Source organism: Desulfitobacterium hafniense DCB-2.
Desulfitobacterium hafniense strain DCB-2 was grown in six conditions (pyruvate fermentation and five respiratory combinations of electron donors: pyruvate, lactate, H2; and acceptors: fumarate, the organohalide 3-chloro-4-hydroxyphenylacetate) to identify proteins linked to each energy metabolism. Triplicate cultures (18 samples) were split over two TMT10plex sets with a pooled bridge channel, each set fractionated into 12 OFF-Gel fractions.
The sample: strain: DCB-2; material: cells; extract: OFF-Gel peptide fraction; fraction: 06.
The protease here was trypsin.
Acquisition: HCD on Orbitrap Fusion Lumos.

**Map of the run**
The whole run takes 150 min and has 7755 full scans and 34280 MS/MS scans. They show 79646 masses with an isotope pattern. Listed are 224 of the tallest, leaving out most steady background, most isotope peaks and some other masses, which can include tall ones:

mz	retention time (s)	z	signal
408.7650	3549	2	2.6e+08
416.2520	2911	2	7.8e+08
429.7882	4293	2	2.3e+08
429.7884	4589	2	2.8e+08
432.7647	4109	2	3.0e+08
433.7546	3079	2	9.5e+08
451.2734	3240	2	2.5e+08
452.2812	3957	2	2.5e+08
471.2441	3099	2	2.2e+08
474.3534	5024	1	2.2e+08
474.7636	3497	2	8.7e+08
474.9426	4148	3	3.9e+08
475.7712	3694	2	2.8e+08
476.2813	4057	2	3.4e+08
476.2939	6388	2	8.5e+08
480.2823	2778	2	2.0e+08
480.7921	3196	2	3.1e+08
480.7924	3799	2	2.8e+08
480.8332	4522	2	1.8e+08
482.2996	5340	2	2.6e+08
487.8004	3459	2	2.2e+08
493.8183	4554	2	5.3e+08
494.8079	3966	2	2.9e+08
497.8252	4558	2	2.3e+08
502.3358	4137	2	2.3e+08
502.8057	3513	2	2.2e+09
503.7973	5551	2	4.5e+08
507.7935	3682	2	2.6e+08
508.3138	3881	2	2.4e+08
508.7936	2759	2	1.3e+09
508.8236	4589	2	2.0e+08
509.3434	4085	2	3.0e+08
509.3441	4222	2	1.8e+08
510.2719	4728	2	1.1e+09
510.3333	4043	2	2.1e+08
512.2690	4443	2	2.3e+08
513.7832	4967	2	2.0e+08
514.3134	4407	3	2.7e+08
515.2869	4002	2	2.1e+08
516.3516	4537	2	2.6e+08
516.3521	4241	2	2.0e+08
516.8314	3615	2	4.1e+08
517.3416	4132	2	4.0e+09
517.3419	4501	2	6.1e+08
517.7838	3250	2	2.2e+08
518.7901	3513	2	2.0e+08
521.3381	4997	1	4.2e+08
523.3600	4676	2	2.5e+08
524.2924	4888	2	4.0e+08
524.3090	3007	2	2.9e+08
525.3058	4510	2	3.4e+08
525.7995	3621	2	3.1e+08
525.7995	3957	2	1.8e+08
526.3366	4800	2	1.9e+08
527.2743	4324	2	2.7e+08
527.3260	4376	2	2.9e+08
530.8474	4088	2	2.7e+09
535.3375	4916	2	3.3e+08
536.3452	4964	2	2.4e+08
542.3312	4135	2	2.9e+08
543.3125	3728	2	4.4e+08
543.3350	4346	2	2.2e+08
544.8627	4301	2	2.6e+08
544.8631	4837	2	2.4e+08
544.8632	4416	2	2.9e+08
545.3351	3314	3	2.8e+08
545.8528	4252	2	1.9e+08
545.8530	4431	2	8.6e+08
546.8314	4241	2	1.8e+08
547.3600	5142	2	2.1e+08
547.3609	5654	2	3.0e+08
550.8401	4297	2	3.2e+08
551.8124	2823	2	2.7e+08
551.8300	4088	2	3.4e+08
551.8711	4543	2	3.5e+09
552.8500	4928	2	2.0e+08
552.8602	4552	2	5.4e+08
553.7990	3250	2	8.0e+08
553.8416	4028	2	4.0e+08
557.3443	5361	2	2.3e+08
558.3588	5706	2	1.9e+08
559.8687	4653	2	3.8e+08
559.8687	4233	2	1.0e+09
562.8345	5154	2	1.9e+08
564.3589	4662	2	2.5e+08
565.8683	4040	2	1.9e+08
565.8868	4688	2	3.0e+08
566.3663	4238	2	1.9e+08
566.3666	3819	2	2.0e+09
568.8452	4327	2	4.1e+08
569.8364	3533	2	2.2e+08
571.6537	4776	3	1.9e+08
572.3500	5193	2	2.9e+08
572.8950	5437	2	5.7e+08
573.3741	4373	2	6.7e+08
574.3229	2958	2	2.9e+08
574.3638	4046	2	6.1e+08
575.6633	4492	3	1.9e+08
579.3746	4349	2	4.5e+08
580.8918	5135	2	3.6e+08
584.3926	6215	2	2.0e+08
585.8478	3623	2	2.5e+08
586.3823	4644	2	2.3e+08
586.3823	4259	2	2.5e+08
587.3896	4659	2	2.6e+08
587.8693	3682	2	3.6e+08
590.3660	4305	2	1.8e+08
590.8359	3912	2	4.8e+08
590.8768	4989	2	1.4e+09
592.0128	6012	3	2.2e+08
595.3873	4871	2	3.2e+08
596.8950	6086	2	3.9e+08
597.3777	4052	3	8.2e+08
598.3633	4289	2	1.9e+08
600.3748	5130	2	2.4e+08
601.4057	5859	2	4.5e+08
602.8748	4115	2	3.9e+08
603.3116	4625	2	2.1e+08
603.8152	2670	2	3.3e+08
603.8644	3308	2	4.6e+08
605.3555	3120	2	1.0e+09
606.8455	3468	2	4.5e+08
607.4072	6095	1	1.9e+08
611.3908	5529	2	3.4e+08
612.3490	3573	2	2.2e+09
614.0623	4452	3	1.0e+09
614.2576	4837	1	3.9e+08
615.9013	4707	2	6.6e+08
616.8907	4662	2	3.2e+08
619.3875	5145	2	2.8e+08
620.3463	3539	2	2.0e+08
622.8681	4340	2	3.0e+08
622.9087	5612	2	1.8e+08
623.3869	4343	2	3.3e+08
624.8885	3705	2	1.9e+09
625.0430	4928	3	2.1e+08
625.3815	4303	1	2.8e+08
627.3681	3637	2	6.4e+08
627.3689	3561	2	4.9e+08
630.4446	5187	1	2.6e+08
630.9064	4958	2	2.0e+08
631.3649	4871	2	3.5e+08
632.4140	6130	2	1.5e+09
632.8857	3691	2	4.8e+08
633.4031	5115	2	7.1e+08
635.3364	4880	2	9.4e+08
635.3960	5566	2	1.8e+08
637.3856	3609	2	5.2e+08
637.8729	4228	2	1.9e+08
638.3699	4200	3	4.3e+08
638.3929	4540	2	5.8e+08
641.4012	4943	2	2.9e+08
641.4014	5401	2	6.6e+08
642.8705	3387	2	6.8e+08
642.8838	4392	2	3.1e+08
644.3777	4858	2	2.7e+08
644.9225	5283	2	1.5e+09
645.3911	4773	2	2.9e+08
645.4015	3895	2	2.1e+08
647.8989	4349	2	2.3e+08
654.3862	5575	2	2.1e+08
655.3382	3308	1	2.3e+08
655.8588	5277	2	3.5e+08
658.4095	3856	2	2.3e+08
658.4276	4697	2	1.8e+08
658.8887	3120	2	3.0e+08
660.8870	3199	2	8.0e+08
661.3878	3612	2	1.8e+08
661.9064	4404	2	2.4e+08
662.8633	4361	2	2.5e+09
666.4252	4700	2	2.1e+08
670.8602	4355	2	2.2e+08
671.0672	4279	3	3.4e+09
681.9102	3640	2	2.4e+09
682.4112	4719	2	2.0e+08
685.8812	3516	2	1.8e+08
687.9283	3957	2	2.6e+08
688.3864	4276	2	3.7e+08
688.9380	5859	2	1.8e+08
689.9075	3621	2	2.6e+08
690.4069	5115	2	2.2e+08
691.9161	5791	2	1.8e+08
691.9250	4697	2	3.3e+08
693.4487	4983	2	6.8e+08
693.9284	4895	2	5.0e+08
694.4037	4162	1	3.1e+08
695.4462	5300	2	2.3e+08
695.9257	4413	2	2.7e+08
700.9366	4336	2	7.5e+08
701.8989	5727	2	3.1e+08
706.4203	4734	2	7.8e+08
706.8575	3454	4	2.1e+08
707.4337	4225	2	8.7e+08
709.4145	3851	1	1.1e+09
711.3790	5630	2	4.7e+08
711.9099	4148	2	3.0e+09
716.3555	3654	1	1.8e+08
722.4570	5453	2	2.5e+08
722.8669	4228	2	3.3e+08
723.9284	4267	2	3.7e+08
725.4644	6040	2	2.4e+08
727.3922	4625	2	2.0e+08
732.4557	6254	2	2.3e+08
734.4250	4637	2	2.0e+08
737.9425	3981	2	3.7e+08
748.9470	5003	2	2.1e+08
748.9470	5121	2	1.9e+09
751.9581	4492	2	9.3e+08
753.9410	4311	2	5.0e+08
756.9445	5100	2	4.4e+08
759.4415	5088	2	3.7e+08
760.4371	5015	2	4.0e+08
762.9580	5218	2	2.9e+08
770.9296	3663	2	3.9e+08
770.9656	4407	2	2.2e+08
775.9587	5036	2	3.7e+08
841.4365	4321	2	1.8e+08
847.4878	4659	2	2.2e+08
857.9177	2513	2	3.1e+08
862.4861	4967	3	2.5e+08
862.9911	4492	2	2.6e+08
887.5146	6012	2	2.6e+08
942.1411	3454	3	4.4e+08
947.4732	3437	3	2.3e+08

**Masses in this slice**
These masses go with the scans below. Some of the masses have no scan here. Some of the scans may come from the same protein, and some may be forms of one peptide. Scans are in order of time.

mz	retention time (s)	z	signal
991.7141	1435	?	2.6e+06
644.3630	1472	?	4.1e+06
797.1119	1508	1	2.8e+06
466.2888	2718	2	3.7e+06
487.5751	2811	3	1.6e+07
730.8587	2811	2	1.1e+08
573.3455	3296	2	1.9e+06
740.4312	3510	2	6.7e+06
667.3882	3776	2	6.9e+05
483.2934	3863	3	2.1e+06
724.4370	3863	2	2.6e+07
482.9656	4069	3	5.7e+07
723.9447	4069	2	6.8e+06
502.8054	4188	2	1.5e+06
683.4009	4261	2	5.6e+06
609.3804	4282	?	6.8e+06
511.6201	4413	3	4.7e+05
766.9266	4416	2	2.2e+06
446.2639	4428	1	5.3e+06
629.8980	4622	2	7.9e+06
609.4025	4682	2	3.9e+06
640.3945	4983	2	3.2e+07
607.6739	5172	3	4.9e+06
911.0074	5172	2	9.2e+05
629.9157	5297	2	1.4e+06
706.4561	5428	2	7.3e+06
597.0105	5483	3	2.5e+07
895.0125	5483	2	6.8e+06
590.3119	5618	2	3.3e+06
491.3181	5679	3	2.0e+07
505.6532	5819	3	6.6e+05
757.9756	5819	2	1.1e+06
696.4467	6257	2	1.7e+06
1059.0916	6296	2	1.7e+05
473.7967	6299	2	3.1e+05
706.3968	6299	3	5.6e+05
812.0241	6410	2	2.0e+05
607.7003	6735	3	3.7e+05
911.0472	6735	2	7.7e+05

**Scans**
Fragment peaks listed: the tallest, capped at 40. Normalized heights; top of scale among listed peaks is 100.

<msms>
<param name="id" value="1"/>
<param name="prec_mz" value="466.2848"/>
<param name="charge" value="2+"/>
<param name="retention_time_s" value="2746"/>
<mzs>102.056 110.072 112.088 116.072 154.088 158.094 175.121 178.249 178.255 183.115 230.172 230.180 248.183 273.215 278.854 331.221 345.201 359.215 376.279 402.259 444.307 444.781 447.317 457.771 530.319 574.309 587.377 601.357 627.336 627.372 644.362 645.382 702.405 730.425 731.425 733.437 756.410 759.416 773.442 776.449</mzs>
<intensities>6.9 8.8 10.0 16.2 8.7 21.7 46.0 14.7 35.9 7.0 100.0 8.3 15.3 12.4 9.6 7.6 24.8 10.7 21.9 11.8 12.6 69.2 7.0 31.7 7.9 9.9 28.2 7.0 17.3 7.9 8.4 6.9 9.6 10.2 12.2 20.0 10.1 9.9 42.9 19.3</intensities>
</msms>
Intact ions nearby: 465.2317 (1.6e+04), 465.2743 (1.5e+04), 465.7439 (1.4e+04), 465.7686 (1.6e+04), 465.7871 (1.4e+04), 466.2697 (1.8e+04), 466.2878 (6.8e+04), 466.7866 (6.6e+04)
Explained peaks: no ion series assigned
Proposed sequence: no reliable match

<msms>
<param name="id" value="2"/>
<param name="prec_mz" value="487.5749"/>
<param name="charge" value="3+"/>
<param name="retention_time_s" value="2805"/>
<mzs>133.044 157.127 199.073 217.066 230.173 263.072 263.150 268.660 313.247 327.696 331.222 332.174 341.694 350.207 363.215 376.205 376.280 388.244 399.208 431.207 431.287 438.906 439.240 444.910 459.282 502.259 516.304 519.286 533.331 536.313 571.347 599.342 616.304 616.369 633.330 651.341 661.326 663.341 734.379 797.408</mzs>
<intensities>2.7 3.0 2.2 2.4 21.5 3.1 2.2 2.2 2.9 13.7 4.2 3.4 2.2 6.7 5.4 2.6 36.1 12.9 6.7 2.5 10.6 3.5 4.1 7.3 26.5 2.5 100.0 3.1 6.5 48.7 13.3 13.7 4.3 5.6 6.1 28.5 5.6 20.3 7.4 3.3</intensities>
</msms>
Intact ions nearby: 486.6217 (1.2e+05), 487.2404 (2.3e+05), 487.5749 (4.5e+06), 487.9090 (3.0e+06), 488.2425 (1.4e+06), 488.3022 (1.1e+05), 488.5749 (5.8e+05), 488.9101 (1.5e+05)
Explained peaks: immonium C(cam) 133.044; intact tag 230.173; internal-M[Oxidation]D 263.072; y2++ 268.660; b1+ 331.222; y1+ 376.280; b2+ 388.244; a3+ 431.287; b3+ 459.282; b4+ 516.304; y2-NH3+ 519.286; y2+ 536.313; b5-CH4SO+ 599.342; y3-H2O+ 633.330; y3+ 651.341; b5+ 663.341; y4-CH4SO+ 734.379
Proposed sequence: [TMT6plex]-TGAGM[Oxidation]M[Oxidation]DC[Carbamidomethyl]K[TMT6plex]
Probability correct: 99%

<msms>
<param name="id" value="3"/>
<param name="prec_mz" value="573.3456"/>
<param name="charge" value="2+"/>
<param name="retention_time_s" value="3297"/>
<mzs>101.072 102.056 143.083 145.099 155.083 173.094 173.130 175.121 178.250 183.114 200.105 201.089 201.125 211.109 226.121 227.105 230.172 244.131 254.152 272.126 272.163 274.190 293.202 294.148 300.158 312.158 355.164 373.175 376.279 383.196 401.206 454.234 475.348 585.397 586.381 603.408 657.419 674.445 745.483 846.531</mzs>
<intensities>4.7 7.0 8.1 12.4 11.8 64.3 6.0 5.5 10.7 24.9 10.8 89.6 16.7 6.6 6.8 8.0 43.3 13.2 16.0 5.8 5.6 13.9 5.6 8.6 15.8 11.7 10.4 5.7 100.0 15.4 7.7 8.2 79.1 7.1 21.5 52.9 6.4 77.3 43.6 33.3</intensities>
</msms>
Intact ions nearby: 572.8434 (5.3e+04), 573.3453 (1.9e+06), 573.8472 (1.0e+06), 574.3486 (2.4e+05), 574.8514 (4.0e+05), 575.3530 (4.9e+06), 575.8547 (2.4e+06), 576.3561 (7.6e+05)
Explained peaks: immonium Q 101.072; immonium E 102.056; internal-AA 143.083; a2+ 173.094; internal-VT-CO 173.130; internal-VT-H2O 183.114; internal-AQ 200.105; b2+ 201.089; internal-VT 201.125; internal-TAA-H2O 226.121; intact tag 230.172; internal-TAA 244.131; a3+ 272.163; b3+ 300.158; y1+ 376.279; b4-H2O+ 383.196; b4+ 401.206; b5-H2O+ 454.234; y2+ 475.348; y3-H2O+ 585.397; y3-NH3+ 586.381; y3+ 603.408; y4-NH3+ 657.419; y4+ 674.445; y5+ 745.483; y6+ 846.531
Proposed sequence: AEVTAAQVK[TMT6plex]
Probability correct: 99%

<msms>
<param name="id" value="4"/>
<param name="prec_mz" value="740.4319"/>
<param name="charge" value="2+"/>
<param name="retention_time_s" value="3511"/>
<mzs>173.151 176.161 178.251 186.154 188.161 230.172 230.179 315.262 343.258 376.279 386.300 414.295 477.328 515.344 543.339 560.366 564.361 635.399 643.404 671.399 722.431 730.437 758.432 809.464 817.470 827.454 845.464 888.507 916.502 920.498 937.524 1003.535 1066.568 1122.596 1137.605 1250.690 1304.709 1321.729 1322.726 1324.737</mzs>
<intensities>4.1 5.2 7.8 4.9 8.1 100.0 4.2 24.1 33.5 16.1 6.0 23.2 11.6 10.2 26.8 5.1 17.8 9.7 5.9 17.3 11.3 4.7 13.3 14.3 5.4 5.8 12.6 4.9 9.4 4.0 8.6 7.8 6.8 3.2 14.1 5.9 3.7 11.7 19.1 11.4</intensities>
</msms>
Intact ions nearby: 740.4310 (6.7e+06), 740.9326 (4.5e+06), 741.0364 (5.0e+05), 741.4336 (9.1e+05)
Explained peaks: intact tag 230.172; a1+ 315.262; b1+ 343.258; y1+ 376.279; a2+ 386.300; b2+ 414.295; y2+ 477.328; a3+ 515.344; b3+ 543.339; y3+ 564.361; y4+ 635.399; a4+ 643.404; b4+ 671.399; y5+ 722.431; a5+ 730.437; b5+ 758.432; y6+ 809.464; a6+ 817.470; b6-H2O+ 827.454; b6+ 845.464; a7+ 888.507; b7+ 916.502; y7-NH3+ 920.498; y7+ 937.524; b8+ 1003.535; y8+ 1066.568; y9+ 1137.605
Proposed sequence: [TMT6plex]-LAEQSSASTK[TMT6plex]
Probability correct: 99%

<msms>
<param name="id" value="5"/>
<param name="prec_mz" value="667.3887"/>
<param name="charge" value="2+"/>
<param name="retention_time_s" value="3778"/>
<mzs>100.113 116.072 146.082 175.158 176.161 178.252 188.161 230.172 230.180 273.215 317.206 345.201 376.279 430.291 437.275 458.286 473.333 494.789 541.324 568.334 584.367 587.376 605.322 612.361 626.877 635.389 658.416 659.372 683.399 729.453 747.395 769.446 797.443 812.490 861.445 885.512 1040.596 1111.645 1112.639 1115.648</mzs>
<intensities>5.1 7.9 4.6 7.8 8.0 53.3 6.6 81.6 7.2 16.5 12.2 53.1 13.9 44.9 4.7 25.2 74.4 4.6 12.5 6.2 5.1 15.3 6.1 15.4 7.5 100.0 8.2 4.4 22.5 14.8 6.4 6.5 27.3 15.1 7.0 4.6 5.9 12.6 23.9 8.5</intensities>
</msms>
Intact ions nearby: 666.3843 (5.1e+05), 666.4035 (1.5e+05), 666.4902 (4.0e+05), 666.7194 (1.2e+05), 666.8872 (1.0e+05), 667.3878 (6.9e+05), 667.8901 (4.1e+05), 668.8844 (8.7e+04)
Explained peaks: intact tag 230.172; a1+ 317.206; b1+ 345.201; y1+ 376.279; a2+ 430.291; b2+ 458.286; y2+ 473.333; b3-CH4SO+ 541.324; y3+ 587.376; b3+ 605.322; b4-CH4SO+ 612.361; prec-CH4SO++ 635.389; y4+ 658.416; b5-CH4SO+ 683.399; y5+ 729.453; b5+ 747.395; b6-CH4SO+ 797.443; y6-CH4SO+ 812.490; b6+ 861.445
Proposed sequence: [TMT6plex]-DIM[Oxidation]AANPK[TMT6plex]
Probability correct: 99%

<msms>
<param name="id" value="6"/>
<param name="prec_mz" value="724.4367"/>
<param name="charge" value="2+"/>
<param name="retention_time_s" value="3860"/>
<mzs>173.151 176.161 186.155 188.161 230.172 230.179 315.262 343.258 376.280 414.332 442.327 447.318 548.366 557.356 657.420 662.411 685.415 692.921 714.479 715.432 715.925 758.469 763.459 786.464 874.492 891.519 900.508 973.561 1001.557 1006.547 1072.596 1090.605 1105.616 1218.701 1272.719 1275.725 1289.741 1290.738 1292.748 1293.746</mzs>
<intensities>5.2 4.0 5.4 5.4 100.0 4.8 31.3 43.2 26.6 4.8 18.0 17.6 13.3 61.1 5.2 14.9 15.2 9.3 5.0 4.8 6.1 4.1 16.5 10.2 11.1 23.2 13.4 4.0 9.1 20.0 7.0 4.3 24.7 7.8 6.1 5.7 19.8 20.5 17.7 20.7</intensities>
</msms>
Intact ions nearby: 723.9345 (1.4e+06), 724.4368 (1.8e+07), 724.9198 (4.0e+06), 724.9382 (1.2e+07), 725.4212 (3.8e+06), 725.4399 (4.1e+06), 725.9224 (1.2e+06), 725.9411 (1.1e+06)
Explained peaks: intact tag 230.172; a1+ 315.262; b1+ 343.258; y1+ 376.280; a2+ 414.332; b2+ 442.327; y2+ 447.318; y3+ 548.366; b3+ 557.356; a4+ 657.420; y4+ 662.411; b4+ 685.415; prec-H2O++ 715.432; prec-NH3++ 715.925; a5+ 758.469; y5+ 763.459; b5+ 786.464; y6-NH3+ 874.492; y6+ 891.519; b6+ 900.508; a7+ 973.561; b7+ 1001.557; y7+ 1006.547; b8+ 1072.596; y8+ 1105.616
Proposed sequence: [TMT6plex]-IVDQTNTAK[TMT6plex]
Probability correct: 99%

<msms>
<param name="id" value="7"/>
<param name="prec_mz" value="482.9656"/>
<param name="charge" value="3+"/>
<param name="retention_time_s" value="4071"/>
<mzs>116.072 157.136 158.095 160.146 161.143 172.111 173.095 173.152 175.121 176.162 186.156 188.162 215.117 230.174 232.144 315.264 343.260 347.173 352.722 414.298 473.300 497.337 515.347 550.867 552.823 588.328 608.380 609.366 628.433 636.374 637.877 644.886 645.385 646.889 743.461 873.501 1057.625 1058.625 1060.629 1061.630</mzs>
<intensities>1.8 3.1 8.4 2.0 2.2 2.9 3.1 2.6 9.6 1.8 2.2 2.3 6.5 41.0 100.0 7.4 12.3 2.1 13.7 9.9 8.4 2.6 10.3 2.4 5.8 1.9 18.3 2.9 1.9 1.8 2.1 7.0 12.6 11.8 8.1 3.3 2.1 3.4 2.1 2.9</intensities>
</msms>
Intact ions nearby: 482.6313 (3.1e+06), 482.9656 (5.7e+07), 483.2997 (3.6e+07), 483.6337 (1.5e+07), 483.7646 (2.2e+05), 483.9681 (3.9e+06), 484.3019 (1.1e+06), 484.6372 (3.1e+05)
Explained peaks: y1-NH3+ 158.095; internal-AT 173.095; y1+ 175.121; y2-NH3+ 215.117; intact tag 230.174; y2+ 232.144; a1+ 315.264; b1+ 343.260; y3+ 347.173; y4++ 352.722; b2+ 414.298; internal-DK[TMT6plex] 473.300; b3-H2O+ 497.337; b3+ 515.347; b6++ 550.867; y8++ 552.823; internal-DK[TMT6plex]D 588.328; b7++ 608.380; b4+ 628.433; b5+ 743.461
Proposed sequence: [TMT6plex]-IATLDK[TMT6plex]DGR
Probability correct: 99%

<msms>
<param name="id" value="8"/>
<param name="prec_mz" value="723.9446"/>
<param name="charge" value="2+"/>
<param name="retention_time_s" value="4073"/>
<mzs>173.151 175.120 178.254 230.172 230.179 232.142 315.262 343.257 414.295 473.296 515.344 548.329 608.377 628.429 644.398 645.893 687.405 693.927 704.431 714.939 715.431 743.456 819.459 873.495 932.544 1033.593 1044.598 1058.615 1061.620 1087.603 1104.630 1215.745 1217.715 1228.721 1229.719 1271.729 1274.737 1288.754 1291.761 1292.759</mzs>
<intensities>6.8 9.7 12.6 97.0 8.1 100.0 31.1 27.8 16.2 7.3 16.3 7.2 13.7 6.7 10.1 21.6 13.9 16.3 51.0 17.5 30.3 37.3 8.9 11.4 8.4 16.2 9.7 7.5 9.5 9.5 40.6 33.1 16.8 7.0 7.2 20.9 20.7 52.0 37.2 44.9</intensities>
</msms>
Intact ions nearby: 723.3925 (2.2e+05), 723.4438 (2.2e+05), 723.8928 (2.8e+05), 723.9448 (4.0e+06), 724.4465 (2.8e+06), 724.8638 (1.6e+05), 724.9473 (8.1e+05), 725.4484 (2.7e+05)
The same neutral mass as scan 7, at another charge and at about the same time. Recurring here: that scan's b1+, b2+, b3+, b4+, b5+, b7++, y1+ and y2+.
Explained peaks: y1+ 175.120; intact tag 230.172; y2+ 232.142; a1+ 315.262; b1+ 343.257; b2+ 414.295; internal-DK[TMT6plex] 473.296; b3+ 515.344; b7++ 608.377; b4+ 628.429; y4-NH3+ 687.405; y4+ 704.431; prec-H2O++ 714.939; prec-NH3++ 715.431; b5+ 743.456; y5+ 819.459; y6+ 932.544; y7+ 1033.593; y8-NH3+ 1087.603; y8+ 1104.630; b7+ 1215.745
Proposed sequence: [TMT6plex]-IATLDK[TMT6plex]DGR
Probability correct: 99%

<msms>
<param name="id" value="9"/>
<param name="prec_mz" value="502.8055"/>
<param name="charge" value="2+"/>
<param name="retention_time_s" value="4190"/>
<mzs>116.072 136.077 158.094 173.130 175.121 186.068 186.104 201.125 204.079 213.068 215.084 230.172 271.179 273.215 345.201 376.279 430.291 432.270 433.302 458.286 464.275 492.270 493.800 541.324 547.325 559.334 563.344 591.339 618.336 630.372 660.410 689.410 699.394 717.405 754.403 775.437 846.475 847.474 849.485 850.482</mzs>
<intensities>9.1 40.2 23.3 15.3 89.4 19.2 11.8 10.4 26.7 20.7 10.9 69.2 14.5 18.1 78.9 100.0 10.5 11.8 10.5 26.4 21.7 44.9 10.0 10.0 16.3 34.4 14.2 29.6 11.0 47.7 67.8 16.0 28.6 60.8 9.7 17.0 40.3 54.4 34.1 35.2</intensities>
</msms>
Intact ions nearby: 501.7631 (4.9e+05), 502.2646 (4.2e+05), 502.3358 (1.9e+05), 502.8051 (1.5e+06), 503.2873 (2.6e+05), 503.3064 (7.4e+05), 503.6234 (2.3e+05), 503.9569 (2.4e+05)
Explained peaks: y1-NH3+ 158.094; internal-SL-CO 173.130; y1+ 175.121; internal-SL 201.125; intact tag 230.172; y2-NH3+ 271.179; b1+ 345.201; a2+ 430.291; b2+ 458.286; prec-H2O++ 493.800; b3-H2O+ 541.324; y5+ 547.325; b3+ 559.334; b4+ 630.372; y6+ 660.410; a5+ 689.410; b5-H2O+ 699.394; b5+ 717.405
Proposed sequence: [TMT6plex]-DITASLR
Probability correct: 99%

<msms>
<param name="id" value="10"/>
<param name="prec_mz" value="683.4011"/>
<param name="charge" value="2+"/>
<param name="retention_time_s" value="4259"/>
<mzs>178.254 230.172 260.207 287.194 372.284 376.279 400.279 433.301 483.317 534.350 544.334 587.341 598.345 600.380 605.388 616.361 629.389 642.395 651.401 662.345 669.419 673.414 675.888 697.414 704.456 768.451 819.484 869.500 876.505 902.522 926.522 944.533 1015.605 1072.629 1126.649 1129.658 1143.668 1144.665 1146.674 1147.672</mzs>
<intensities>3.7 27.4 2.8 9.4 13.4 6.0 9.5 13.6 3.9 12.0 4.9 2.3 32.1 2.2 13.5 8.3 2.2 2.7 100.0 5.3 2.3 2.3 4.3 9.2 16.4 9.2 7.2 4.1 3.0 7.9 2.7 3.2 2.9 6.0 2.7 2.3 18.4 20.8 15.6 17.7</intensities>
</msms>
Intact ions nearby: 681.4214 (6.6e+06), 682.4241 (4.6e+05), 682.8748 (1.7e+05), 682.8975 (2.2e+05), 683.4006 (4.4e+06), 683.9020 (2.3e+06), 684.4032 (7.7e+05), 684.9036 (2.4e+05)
Explained peaks: intact tag 230.172; b1+ 287.194; a2+ 372.284; y1+ 376.279; b2+ 400.279; y2+ 433.301; b3-CH4SO+ 483.317; y3+ 534.350; b4-CH4SO+ 598.345; y4+ 605.388; prec-CH4SO++ 651.401; b4+ 662.345; b5-CH4SO+ 697.414; y5+ 704.456; b6-CH4SO+ 768.451; y6+ 819.484; b7-CH4SO+ 869.500; y7-CH4SO+ 902.522; b8-CH4SO+ 926.522; y8-CH4SO+ 1015.605
Proposed sequence: [TMT6plex]-GLM[Oxidation]DVATGK[TMT6plex]
Probability correct: 99%

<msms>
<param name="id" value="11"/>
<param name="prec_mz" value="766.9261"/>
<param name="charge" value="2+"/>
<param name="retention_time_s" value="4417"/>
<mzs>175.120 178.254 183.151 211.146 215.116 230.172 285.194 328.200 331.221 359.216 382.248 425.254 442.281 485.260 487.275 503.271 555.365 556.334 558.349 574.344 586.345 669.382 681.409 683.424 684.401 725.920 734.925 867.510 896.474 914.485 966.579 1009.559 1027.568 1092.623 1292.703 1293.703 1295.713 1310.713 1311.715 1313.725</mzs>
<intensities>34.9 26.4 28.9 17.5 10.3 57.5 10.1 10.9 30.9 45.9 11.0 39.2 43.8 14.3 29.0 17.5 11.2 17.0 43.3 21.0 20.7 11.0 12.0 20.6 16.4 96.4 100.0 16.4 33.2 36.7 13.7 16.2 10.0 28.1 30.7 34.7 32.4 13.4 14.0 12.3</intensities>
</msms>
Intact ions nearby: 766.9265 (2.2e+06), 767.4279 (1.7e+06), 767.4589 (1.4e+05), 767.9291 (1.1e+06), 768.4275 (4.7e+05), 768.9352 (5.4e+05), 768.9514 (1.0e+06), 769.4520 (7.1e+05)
Explained peaks: y1+ 175.120; y2-NH3+ 215.116; intact tag 230.172; y3-NH3+ 328.200; a1+ 331.221; b1+ 359.216; y4-NH3+ 425.254; y4+ 442.281; b2+ 487.275; y5+ 555.365; a3+ 558.349; b3+ 586.345; y6+ 683.424
Proposed sequence: [TMT6plex]-EQVM[Dioxidation]TQIPLGR
Probability correct: 90%

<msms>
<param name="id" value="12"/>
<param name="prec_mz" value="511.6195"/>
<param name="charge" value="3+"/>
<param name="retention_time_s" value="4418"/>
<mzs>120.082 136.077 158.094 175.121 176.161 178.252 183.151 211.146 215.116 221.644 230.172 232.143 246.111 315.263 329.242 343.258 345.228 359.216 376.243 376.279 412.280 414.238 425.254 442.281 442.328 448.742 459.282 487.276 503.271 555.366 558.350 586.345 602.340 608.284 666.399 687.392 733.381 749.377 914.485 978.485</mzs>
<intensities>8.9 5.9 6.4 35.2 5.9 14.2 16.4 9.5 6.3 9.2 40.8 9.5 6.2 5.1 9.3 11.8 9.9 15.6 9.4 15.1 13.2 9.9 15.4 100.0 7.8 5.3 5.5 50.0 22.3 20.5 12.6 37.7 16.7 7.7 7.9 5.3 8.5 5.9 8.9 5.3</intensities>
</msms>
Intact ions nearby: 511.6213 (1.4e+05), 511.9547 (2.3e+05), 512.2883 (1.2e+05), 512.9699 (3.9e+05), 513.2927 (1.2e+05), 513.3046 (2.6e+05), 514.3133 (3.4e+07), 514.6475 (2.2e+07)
The same neutral mass as scan 11, in a different charge state and at about the same time. Recurring here: scan 11's b1+, b2+, b3+, y1+, y4+ and y5+.
Explained peaks: y1-NH3+ 158.094; y1+ 175.121; internal-IP-CO 183.151; internal-IP 211.146; y2-NH3+ 215.116; y4++ 221.644; intact tag 230.172; y2+ 232.143; y3+ 345.228; b1+ 359.216; y4-NH3+ 425.254; y4+ 442.281; a2+ 459.282; b2+ 487.276; y5+ 555.366; a3+ 558.350; b3+ 586.345; y6-NH3+ 666.399; b4+ 749.377; b6+ 978.485
Proposed sequence: [TMT6plex]-EQVM[Dioxidation]TQIPLGR
Probability correct: 90%

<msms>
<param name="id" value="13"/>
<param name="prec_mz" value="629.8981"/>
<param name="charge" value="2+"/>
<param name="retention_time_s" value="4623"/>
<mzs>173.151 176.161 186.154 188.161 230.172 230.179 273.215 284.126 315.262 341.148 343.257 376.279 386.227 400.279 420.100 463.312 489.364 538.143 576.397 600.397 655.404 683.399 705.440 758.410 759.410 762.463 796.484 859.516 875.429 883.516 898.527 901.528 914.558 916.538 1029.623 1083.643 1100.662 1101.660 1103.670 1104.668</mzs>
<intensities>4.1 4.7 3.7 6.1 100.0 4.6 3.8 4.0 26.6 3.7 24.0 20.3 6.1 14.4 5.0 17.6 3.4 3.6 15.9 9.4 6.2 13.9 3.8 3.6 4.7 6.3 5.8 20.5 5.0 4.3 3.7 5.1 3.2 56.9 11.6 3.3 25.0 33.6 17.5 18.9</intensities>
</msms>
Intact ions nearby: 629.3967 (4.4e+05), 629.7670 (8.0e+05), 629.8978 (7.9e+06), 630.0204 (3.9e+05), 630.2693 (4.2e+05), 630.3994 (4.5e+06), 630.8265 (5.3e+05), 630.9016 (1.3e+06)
Explained peaks: intact tag 230.172; internal-PGE 284.126; a1+ 315.262; internal-GPGE 341.148; b1+ 343.257; y1+ 376.279; b2+ 400.279; y2+ 463.312; y3+ 576.397; a5+ 655.404; b5+ 683.399; y4+ 705.440; y5+ 762.463; b6+ 796.484; y6+ 859.516; b7+ 883.516; y7-H2O+ 898.527; y7+ 916.538
Proposed sequence: [TMT6plex]-IGPGELSK[TMT6plex]
Probability correct: 99%

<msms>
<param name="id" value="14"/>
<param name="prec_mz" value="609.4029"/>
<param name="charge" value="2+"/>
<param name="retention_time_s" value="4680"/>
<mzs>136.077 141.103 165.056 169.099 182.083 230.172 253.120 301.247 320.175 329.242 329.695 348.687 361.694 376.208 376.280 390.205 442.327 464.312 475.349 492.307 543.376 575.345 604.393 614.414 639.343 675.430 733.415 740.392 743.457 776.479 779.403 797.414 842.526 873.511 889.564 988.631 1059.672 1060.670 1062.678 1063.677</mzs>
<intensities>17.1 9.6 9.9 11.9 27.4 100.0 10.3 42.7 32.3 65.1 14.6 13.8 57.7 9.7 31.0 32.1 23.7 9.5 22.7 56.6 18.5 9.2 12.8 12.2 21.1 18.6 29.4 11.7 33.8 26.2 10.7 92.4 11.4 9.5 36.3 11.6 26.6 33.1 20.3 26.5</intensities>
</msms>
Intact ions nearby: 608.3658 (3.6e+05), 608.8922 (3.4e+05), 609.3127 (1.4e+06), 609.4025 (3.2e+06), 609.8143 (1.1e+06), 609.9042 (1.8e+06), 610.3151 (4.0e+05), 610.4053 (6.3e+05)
Explained peaks: intact tag 230.172; a1+ 301.247; b1+ 329.242; y1+ 376.280; b2+ 442.327; y2+ 475.349; b3+ 543.376; y3+ 604.393; b4+ 614.414; y4+ 675.430; b5+ 743.457; y5+ 776.479; b6+ 842.526; y6+ 889.564
Proposed sequence: [TMT6plex]-VLTAEVK[TMT6plex]
Probability correct: 99%

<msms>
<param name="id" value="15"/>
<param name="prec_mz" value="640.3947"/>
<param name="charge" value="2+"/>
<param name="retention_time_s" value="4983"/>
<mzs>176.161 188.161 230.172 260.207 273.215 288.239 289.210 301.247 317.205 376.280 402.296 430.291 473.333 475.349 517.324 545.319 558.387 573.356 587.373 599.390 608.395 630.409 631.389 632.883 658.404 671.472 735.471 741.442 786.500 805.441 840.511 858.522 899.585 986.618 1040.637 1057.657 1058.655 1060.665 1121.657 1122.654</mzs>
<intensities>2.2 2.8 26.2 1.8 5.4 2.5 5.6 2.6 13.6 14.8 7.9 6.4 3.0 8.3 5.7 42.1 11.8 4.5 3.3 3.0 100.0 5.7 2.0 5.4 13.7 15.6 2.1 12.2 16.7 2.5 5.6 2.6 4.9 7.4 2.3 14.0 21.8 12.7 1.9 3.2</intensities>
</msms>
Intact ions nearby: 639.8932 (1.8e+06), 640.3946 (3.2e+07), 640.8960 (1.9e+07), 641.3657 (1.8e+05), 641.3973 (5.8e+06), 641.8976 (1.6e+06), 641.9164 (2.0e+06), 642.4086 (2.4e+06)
Explained peaks: intact tag 230.172; a1+ 289.210; b1+ 317.205; y1+ 376.280; a2+ 402.296; b2+ 430.291; y2+ 475.349; a3+ 517.324; b3+ 545.319; y3-CH4SO+ 558.387; prec-CH4SO++ 608.395; a4+ 630.409; prec-H2O++ 631.389; b4+ 658.404; y4-CH4SO+ 671.472; y4+ 735.471; b5-CH4SO+ 741.442; y5-CH4SO+ 786.500; b5+ 805.441; b6-CH4SO+ 840.511; y6-CH4SO+ 899.585
Proposed sequence: [TMT6plex]-SIDLM[Oxidation]VK[TMT6plex]
Probability correct: 99%

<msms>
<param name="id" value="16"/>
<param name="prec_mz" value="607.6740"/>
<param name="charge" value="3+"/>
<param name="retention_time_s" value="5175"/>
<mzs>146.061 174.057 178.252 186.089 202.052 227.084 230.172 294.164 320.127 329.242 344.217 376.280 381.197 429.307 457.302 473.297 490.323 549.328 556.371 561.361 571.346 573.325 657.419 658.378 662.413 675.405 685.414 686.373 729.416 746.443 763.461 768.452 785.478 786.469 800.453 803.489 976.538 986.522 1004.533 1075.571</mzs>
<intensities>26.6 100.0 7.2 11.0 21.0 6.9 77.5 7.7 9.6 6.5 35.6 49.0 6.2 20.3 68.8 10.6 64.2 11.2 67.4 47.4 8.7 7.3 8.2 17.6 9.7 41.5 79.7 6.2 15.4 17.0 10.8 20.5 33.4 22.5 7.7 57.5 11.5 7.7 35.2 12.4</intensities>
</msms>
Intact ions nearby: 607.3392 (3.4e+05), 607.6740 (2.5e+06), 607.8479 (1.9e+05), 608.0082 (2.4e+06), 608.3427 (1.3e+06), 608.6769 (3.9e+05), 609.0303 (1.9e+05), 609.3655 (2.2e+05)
Explained peaks: internal-AN 186.089; intact tag 230.172; internal-TW[Dioxidation] 320.127; b1+ 344.217; y1+ 376.280; a2+ 429.307; b2+ 457.302; y2-NH3+ 473.297; y2+ 490.323; b3+ 556.371; y3+ 561.361; a4+ 657.419; y4-NH3+ 658.378; y4+ 675.405; b4+ 685.414; y5-NH3+ 729.416; y5+ 746.443; b5-H2O+ 768.452; b5+ 786.469; y6-NH3+ 800.453; a6+ 976.538; b6-H2O+ 986.522; b6+ 1004.533; b7+ 1075.571
Proposed sequence: [TMT6plex]-NIVETW[Dioxidation]AANANK[TMT6plex]
Probability correct: 90%

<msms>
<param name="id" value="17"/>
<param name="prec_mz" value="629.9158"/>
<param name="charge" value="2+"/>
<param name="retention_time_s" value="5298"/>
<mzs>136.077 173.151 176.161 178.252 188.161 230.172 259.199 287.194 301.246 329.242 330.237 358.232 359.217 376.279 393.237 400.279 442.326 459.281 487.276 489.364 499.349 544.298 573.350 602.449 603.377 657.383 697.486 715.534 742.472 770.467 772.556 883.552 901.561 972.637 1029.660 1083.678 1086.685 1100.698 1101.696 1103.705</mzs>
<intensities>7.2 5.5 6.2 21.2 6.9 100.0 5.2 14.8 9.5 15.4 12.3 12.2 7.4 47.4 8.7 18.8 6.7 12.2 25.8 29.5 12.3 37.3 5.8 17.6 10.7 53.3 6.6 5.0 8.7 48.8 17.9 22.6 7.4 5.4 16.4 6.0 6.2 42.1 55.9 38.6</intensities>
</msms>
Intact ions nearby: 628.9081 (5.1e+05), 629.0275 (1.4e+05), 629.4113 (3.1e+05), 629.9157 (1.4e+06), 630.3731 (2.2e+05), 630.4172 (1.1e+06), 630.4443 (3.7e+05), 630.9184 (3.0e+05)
Explained peaks: intact tag 230.172; a1+ 259.199; b1+ 287.194; a2+ 330.237; b2+ 358.232; y1+ 376.279; a3+ 459.281; b3+ 487.276; y2+ 489.364; b4+ 544.298; y3+ 602.449; b5+ 657.383; y4+ 715.534; a6+ 742.472; b6+ 770.467; y5+ 772.556; b7+ 883.552; y7+ 972.637
Proposed sequence: [TMT6plex]-GAEGLLLK[TMT6plex]
Probability correct: 99%

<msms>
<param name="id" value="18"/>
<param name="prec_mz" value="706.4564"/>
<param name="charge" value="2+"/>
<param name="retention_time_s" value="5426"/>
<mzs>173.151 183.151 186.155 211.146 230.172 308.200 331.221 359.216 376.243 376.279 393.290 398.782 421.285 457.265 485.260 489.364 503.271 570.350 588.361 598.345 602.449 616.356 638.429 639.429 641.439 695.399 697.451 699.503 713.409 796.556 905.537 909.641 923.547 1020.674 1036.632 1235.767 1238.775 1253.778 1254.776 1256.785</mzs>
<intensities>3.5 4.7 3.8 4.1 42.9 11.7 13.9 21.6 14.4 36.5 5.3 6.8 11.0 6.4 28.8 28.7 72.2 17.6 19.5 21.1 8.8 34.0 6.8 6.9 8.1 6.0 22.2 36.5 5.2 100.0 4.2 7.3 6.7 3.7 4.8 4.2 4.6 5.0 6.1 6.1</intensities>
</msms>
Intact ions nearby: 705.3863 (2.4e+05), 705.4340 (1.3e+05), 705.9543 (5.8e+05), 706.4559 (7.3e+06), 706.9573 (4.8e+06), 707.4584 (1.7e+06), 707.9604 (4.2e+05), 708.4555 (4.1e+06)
Explained peaks: no ion series assigned
Proposed sequence: none found

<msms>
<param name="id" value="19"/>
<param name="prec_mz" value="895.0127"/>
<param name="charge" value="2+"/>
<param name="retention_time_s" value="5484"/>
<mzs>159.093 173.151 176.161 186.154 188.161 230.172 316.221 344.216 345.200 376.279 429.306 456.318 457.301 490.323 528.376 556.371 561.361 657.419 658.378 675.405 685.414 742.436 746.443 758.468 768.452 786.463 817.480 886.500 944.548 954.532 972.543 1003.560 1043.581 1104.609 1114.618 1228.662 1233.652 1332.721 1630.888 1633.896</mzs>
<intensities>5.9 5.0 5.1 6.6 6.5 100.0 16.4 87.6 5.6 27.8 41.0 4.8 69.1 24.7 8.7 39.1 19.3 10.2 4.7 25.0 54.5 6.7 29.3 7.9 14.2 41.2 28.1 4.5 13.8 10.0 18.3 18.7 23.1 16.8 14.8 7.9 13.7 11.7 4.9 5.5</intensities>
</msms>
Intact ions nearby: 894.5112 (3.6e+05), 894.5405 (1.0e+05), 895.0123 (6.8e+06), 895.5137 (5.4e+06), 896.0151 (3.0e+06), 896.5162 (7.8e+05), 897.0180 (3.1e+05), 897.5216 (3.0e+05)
Relative to scan 16, this peptide measures about 31.99 Da lighter. Shared peaks include scan 16's b3+, b4+, b5+, y1+, y2+, y3+, y4+ and y5+. Moved by the same mass: that scan's b6+ to 972.543, b7+ to 1043.581.
Explained peaks: immonium W 159.093; intact tag 230.172; a1+ 316.221; b1+ 344.216; y1+ 376.279; a2+ 429.306; b2+ 457.301; y2+ 490.323; a3+ 528.376; b3+ 556.371; y3+ 561.361; a4+ 657.419; y4-NH3+ 658.378; y4+ 675.405; b4+ 685.414; y5+ 746.443; a5+ 758.468; b5-H2O+ 768.452; b5+ 786.463; y6+ 817.480; prec-NH3++ 886.500; a6+ 944.548; b6-H2O+ 954.532; b6+ 972.543; y7+ 1003.560; b7+ 1043.581; y8+ 1104.609; b8+ 1114.618; b9+ 1228.662; y9+ 1233.652; y10+ 1332.721
Proposed sequence: [TMT6plex]-NIVETWAANANK[TMT6plex]
Probability correct: 99%

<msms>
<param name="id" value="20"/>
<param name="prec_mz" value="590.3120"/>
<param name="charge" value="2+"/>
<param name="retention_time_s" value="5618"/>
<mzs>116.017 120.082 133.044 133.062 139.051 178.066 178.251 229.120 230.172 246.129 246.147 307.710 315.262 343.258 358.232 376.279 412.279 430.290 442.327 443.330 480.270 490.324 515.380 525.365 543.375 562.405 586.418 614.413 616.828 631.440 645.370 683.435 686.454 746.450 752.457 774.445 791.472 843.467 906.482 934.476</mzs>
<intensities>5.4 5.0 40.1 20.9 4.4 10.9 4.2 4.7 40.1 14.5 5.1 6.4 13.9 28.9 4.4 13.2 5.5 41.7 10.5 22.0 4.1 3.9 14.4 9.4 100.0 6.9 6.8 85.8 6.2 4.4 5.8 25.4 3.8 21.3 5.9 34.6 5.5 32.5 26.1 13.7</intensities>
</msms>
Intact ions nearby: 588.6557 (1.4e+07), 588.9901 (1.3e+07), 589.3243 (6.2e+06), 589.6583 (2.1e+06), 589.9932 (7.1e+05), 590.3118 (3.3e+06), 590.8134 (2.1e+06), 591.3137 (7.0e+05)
Explained peaks: immonium C(cam) 133.044; y1+ 133.062; y2-NH3+ 229.120; intact tag 230.172; y2+ 246.147; a1+ 315.262; b1+ 343.258; b2-H2O+ 412.279; b2+ 430.290; a3+ 515.380; b3-H2O+ 525.365; b3+ 543.375; a4+ 586.418; b4+ 614.413; a5+ 746.450; b5+ 774.445; a6+ 906.482; b6+ 934.476
Proposed sequence: [TMT6plex]-ISLAC[Carbamidomethyl]C[Carbamidomethyl]LN
Probability correct: 99%

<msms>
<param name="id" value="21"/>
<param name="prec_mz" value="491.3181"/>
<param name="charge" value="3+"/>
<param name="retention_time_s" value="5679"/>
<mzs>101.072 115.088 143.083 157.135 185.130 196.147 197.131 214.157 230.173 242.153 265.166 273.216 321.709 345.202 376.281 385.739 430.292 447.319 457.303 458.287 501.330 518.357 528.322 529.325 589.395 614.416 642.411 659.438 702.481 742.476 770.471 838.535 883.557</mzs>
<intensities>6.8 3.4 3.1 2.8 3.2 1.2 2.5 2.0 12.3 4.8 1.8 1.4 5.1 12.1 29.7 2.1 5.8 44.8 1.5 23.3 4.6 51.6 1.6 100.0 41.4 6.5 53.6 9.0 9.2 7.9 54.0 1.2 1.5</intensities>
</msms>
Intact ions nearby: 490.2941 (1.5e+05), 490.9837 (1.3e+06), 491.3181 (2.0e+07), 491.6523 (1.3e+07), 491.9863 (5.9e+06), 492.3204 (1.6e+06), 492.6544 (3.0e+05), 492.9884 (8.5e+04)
Explained peaks: immonium Q 101.072; internal-AA-CO 115.088; internal-AA 143.083; internal-IA-CO 157.135; internal-IA 185.130; internal-LQ-CO 214.157; intact tag 230.173; internal-LQ 242.153; b1+ 345.202; y1+ 376.281; a2+ 430.292; y2+ 447.319; b2+ 458.287; a3+ 501.330; y3+ 518.357; b3+ 529.325; y4+ 589.395; a4+ 614.416; b4+ 642.411; y5+ 702.481; a5+ 742.476; b5+ 770.471; b6+ 883.557
Proposed sequence: [TMT6plex]-DIALQIAAAK[TMT6plex]
Probability correct: 99%

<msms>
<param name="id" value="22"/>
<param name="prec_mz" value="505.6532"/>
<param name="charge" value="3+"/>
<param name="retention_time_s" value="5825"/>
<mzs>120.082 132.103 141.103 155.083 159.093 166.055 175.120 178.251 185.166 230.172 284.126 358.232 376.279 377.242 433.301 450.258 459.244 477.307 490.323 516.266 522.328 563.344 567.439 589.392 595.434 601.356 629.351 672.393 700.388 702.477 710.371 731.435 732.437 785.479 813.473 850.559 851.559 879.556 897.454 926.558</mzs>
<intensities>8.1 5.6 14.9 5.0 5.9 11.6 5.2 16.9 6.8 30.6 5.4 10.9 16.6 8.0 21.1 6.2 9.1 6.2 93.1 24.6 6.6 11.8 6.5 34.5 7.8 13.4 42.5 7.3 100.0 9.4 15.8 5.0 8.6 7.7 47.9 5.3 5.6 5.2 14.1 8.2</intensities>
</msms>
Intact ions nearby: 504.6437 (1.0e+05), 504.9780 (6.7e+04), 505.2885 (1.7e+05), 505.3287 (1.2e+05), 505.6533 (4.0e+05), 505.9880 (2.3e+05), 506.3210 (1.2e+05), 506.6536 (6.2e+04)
Explained peaks: intact tag 230.172; y1+ 376.279; y2+ 433.301; b2+ 459.244; y3+ 490.323; b3+ 516.266; y4+ 589.392; a4+ 601.356; b4+ 629.351; a5+ 672.393; b5+ 700.388; y5+ 702.477; a6+ 785.479; b6+ 813.473; b7+ 926.558
Proposed sequence: [TMT6plex]-NDGIAILVGGK[TMT6plex]
Probability correct: 99%

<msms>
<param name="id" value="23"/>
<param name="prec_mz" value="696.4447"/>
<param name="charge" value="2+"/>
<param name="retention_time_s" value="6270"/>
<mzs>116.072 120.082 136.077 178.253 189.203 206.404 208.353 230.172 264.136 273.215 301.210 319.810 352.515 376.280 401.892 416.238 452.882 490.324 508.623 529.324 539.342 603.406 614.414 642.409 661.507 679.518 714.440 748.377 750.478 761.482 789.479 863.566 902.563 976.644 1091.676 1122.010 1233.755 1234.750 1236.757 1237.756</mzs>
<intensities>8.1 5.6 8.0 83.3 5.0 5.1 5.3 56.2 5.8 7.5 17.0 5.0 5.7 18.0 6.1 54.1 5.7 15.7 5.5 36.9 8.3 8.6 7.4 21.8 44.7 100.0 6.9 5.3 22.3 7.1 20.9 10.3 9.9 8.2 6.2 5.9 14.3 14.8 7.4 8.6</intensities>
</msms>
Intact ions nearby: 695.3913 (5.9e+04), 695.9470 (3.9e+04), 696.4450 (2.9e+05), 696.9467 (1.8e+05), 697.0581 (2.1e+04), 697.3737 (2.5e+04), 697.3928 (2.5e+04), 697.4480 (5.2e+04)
Explained peaks: immonium F 120.082; intact tag 230.172; a1+ 273.215; b1+ 301.210; y1+ 376.280; b2+ 416.238; y2+ 490.324; b3+ 529.324; y3+ 603.406; a4+ 614.414; b4+ 642.409; y4+ 750.478; a5+ 761.482; b5+ 789.479; y5+ 863.566; b6+ 902.563; y6+ 976.644; y7+ 1091.676
Proposed sequence: [TMT6plex]-ADLIFLNK[TMT6plex]
Probability correct: 99%

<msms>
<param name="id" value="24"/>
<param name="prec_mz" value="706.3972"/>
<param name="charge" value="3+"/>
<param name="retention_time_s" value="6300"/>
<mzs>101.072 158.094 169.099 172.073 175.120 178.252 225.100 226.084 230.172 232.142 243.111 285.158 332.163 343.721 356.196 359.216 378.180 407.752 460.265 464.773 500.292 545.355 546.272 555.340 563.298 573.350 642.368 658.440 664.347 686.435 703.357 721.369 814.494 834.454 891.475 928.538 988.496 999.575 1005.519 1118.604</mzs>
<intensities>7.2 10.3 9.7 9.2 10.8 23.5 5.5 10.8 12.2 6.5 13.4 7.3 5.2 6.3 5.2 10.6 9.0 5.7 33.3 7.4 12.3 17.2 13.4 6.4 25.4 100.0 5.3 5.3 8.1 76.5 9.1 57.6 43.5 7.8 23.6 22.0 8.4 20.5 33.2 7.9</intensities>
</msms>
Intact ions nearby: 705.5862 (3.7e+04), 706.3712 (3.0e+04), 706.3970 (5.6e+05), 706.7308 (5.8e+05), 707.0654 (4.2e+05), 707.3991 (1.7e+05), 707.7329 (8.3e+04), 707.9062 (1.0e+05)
Explained peaks: immonium Q 101.072; y1-NH3+ 158.094; internal-PA 169.099; internal-NG 172.073; y1+ 175.120; intact tag 230.172; y2+ 232.142; internal-QN 243.111; internal-LNG 285.158; internal-PAY 332.163; internal-IQN 356.196; b1+ 359.216; y3-NH3+ 378.180; b2+ 460.265; a3+ 545.355; y5-NH3+ 546.272; b3-H2O+ 555.340; y5+ 563.298; b3+ 573.350; a4+ 658.440; y6+ 664.347; b4+ 686.435; y7-H2O+ 703.357; y7+ 721.369; b5+ 814.494; y8+ 834.454; y9+ 891.475; b6+ 928.538; y10-NH3+ 988.496; b7+ 999.575; y10+ 1005.519; y11+ 1118.604
Proposed sequence: [TMT6plex]-ETIIQNALNGIGTPAYGR
Probability correct: 99%

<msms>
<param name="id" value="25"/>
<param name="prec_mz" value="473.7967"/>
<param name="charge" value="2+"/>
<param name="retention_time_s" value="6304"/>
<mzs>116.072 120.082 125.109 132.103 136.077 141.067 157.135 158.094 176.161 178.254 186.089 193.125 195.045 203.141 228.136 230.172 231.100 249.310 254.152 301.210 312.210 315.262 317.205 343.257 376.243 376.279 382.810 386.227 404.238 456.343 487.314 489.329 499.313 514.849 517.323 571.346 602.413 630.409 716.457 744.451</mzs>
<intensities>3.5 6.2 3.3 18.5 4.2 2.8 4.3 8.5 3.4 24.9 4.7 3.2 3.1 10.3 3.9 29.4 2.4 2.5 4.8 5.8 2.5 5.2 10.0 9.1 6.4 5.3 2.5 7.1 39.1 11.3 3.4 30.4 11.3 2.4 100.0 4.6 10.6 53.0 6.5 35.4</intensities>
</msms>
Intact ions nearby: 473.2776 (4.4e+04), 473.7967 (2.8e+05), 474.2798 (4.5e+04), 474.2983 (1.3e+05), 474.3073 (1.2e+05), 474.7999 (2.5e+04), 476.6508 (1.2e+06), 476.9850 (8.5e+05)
Explained peaks: y1+ 132.103; internal-NA-CO 158.094; internal-NA 186.089; y2+ 203.141; internal-LN 228.136; intact tag 230.172; b1+ 317.205; a2+ 376.243; b2-H2O+ 386.227; b2+ 404.238; a3+ 489.329; b3-H2O+ 499.313; b3+ 517.323; a4+ 602.413; b4+ 630.409; a5+ 716.457; b5+ 744.451
Proposed sequence: [TMT6plex]-SSLLNAL
Probability correct: 99%

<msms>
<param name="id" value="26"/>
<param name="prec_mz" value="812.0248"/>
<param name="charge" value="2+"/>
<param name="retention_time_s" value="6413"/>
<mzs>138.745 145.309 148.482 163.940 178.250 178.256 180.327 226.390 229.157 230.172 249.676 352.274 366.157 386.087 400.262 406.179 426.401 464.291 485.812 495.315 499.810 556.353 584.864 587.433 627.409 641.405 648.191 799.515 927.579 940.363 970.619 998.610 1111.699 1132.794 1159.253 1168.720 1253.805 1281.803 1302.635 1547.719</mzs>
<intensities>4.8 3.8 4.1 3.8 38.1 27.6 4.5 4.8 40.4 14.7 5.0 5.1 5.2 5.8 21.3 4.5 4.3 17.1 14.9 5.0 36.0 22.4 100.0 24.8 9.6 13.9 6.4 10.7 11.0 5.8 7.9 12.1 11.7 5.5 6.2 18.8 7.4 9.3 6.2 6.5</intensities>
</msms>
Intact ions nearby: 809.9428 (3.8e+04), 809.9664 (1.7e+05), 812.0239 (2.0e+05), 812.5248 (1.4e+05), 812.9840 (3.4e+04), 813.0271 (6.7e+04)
Explained peaks: y2+ 229.157; intact tag 230.172; b5++ 499.810; b6++ 556.353; b7++ 584.864; b1+ 587.433; b8++ 641.405; b3+ 799.515; b4+ 927.579; a5+ 970.619; b5+ 998.610; b6+ 1111.699; b7+ 1168.720; a8+ 1253.805; b8+ 1281.803
Proposed sequence: [TMT6plex]-K[TMT6plex]PDQAIGIIPI
Probability correct: 99%

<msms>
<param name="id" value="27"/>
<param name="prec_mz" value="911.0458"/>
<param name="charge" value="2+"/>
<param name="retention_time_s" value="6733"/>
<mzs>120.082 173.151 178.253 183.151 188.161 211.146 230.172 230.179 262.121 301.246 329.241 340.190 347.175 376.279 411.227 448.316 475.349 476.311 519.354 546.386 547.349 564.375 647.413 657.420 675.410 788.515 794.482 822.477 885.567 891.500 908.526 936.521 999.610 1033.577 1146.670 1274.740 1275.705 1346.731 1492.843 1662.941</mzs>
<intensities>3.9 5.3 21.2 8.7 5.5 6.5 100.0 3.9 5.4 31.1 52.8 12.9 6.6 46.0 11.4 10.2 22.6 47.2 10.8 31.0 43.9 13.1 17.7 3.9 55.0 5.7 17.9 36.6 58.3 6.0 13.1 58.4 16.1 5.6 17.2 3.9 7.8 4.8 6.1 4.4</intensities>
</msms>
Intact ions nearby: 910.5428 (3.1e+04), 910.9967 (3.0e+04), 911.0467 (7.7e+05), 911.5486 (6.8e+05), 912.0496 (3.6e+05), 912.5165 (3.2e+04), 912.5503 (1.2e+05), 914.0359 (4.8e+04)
Explained peaks: immonium F 120.082; internal-PI-CO 183.151; internal-PI 211.146; intact tag 230.172; internal-FN 262.121; a1+ 301.246; b1+ 329.241; internal-PIE 340.190; internal-FAQ 347.175; y1+ 376.279; internal-PIEA 411.227; a2+ 448.316; y2+ 475.349; b2+ 476.311; a3+ 519.354; y3+ 546.386; b3+ 547.349; a4+ 647.413; y4-H2O+ 657.420; b4+ 675.410; y5+ 788.515; a5+ 794.482; b5+ 822.477; y6+ 885.567; a6+ 908.526; b6+ 936.521; y7+ 999.610; b7+ 1033.577; b8+ 1146.670; y9+ 1274.740; b9+ 1275.705; b10+ 1346.731; y11+ 1492.843
Proposed sequence: [TMT6plex]-VFAQFNPIEAVK[TMT6plex]
Probability correct: 99%

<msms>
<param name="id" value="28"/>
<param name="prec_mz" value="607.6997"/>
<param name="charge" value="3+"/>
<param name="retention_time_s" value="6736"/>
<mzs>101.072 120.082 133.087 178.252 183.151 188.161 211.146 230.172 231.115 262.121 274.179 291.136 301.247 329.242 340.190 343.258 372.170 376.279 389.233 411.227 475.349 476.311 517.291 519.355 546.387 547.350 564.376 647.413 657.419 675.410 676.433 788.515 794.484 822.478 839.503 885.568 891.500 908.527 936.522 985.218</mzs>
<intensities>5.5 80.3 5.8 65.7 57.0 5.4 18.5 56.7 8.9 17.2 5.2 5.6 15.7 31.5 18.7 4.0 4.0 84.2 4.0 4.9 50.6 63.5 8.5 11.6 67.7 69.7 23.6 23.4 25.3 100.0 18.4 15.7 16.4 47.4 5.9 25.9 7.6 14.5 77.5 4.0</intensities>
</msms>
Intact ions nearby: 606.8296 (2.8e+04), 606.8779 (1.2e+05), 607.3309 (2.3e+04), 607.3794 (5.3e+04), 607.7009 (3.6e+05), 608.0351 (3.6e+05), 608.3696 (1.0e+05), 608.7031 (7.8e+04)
Same neutral mass as scan 27, in a different charge state and at about the same time. The peaks in common include that scan's b4+, b5+, b6+, y1+, y2+, y3+, y5+ and y6+.
Explained peaks: immonium Q 101.072; immonium F 120.082; internal-PI-CO 183.151; internal-PI 211.146; intact tag 230.172; internal-FN 262.121; a1+ 301.247; b1+ 329.242; internal-PIE 340.190; y1+ 376.279; internal-PIEA 411.227; y2+ 475.349; b2+ 476.311; a3+ 519.355; y3+ 546.387; b3+ 547.350; a4+ 647.413; y4-H2O+ 657.419; b4+ 675.410; y5+ 788.515; a5+ 794.484; b5+ 822.478; y6+ 885.568; a6+ 908.527; b6+ 936.522
Proposed sequence: [TMT6plex]-VFAQFNPIEAVK[TMT6plex]
Probability correct: 99%

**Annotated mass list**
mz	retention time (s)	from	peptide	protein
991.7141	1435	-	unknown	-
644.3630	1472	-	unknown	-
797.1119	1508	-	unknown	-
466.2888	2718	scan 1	unknown	-
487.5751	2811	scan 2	[TMT6plex]-TGAGM[Oxidation]M[Oxidation]DC[Carbamidomethyl]K[TMT6plex]	tsf
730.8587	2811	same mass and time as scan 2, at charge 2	[TMT6plex]-TGAGM[Oxidation]M[Oxidation]DC[Carbamidomethyl]K[TMT6plex]	tsf
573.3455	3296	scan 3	AEVTAAQVK[TMT6plex]	tsf
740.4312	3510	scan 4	[TMT6plex]-LAEQSSASTK[TMT6plex]	Methyl-accepting chemotaxis sensory transducer (B8FWP6)
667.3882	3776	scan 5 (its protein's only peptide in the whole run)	[TMT6plex]-DIM[Oxidation]AANPK[TMT6plex]	Nitrite and sulphite reductase 4Fe-4S region (B8FZY6) (rests on one peptide)
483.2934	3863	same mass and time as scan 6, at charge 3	[TMT6plex]-IVDQTNTAK[TMT6plex]	Thioesterase superfamily protein (B8G028)
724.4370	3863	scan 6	[TMT6plex]-IVDQTNTAK[TMT6plex]	Thioesterase superfamily protein (B8G028)
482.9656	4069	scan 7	[TMT6plex]-IATLDK[TMT6plex]DGR	rpoA
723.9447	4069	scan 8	[TMT6plex]-IATLDK[TMT6plex]DGR	rpoA
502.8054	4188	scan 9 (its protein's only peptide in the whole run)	[TMT6plex]-DITASLR	histidine kinase (B8FRJ4) (rests on one peptide)
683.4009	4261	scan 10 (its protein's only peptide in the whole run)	[TMT6plex]-GLM[Oxidation]DVATGK[TMT6plex]	Radical SAM domain protein (B8G0H7) (rests on one peptide)
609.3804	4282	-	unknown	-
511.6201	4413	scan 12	[TMT6plex]-EQVM[Dioxidation]TQIPLGR	3-oxoacyl-[acyl-carrier-protein] reductase (B8FRS3)
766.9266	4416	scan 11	[TMT6plex]-EQVM[Dioxidation]TQIPLGR	3-oxoacyl-[acyl-carrier-protein] reductase (B8FRS3)
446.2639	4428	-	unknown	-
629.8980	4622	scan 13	[TMT6plex]-IGPGELSK[TMT6plex]	selD
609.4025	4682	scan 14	[TMT6plex]-VLTAEVK[TMT6plex]	Threonine aldolase (B8FZR7)
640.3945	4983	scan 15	[TMT6plex]-SIDLM[Oxidation]VK[TMT6plex]	Methyl-accepting chemotaxis sensory transducer (B8FWP6)
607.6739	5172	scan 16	[TMT6plex]-NIVETW[Dioxidation]AANANK[TMT6plex]	Sulfite reductase, dissimilatory-type beta subunit (B8G0Q2)
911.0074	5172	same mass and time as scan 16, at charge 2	[TMT6plex]-NIVETW[Dioxidation]AANANK[TMT6plex]	Sulfite reductase, dissimilatory-type beta subunit (B8G0Q2)
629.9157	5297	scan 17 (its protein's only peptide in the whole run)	[TMT6plex]-GAEGLLLK[TMT6plex]	Stage 0 sporulation protein A homolog (B8FY64) (rests on one peptide)
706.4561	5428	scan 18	unknown	-
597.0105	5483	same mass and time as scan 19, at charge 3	[TMT6plex]-NIVETWAANANK[TMT6plex]	Sulfite reductase, dissimilatory-type beta subunit (B8G0Q2)
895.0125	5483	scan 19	[TMT6plex]-NIVETWAANANK[TMT6plex]	Sulfite reductase, dissimilatory-type beta subunit (B8G0Q2)
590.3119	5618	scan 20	[TMT6plex]-ISLAC[Carbamidomethyl]C[Carbamidomethyl]LN	Sulfite reductase, dissimilatory-type beta subunit (B8G0Q2)
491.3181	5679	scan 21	[TMT6plex]-DIALQIAAAK[TMT6plex]	tsf
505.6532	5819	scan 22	[TMT6plex]-NDGIAILVGGK[TMT6plex]	Sulfite reductase, dissimilatory-type beta subunit (B8G0Q2)
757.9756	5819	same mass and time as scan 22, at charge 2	[TMT6plex]-NDGIAILVGGK[TMT6plex]	Sulfite reductase, dissimilatory-type beta subunit (B8G0Q2)
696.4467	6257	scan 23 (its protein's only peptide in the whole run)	[TMT6plex]-ADLIFLNK[TMT6plex]	Cobalamin synthesis protein P47K (B8FV92) (rests on one peptide)
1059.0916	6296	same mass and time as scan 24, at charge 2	[TMT6plex]-ETIIQNALNGIGTPAYGR	Extracellular solute-binding protein family 5 (B8G1B3)
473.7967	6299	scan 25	[TMT6plex]-SSLLNAL	mnmE
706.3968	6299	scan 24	[TMT6plex]-ETIIQNALNGIGTPAYGR	Extracellular solute-binding protein family 5 (B8G1B3)
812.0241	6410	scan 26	[TMT6plex]-K[TMT6plex]PDQAIGIIPI	rpoA
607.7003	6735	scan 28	[TMT6plex]-VFAQFNPIEAVK[TMT6plex]	Methyl-accepting chemotaxis sensory transducer (B8FWP6)
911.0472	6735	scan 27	[TMT6plex]-VFAQFNPIEAVK[TMT6plex]	Methyl-accepting chemotaxis sensory transducer (B8FWP6)

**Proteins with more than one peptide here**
- Scans 2, 3 and 21: 3 peptides of Elongation factor Ts (tsf, B8FRG4). These scans cover residues 2-10, 16-24 and 97-106 of its 217 residues.
- Scans 4, 15, 27 and 28: 3 peptides of Methyl-accepting chemotaxis sensory transducer (Dhaf_4543, B8FWP6). These scans cover residues 206-217 and 524-540 of its 663 residues.
- Scans 7, 8 and 26: 2 peptides of DNA-directed RNA polymerase subunit alpha (rpoA, B8G1Z4). These scans cover residues 127-135 and 156-166 of its 315 residues.
- Scans 16, 19, 20 and 22: 3 peptides of Sulfite reductase, dissimilatory-type beta subunit (Dhaf_0253, B8G0Q2). These scans cover residues 162-169, 250-260 and 294-305 of its 352 residues.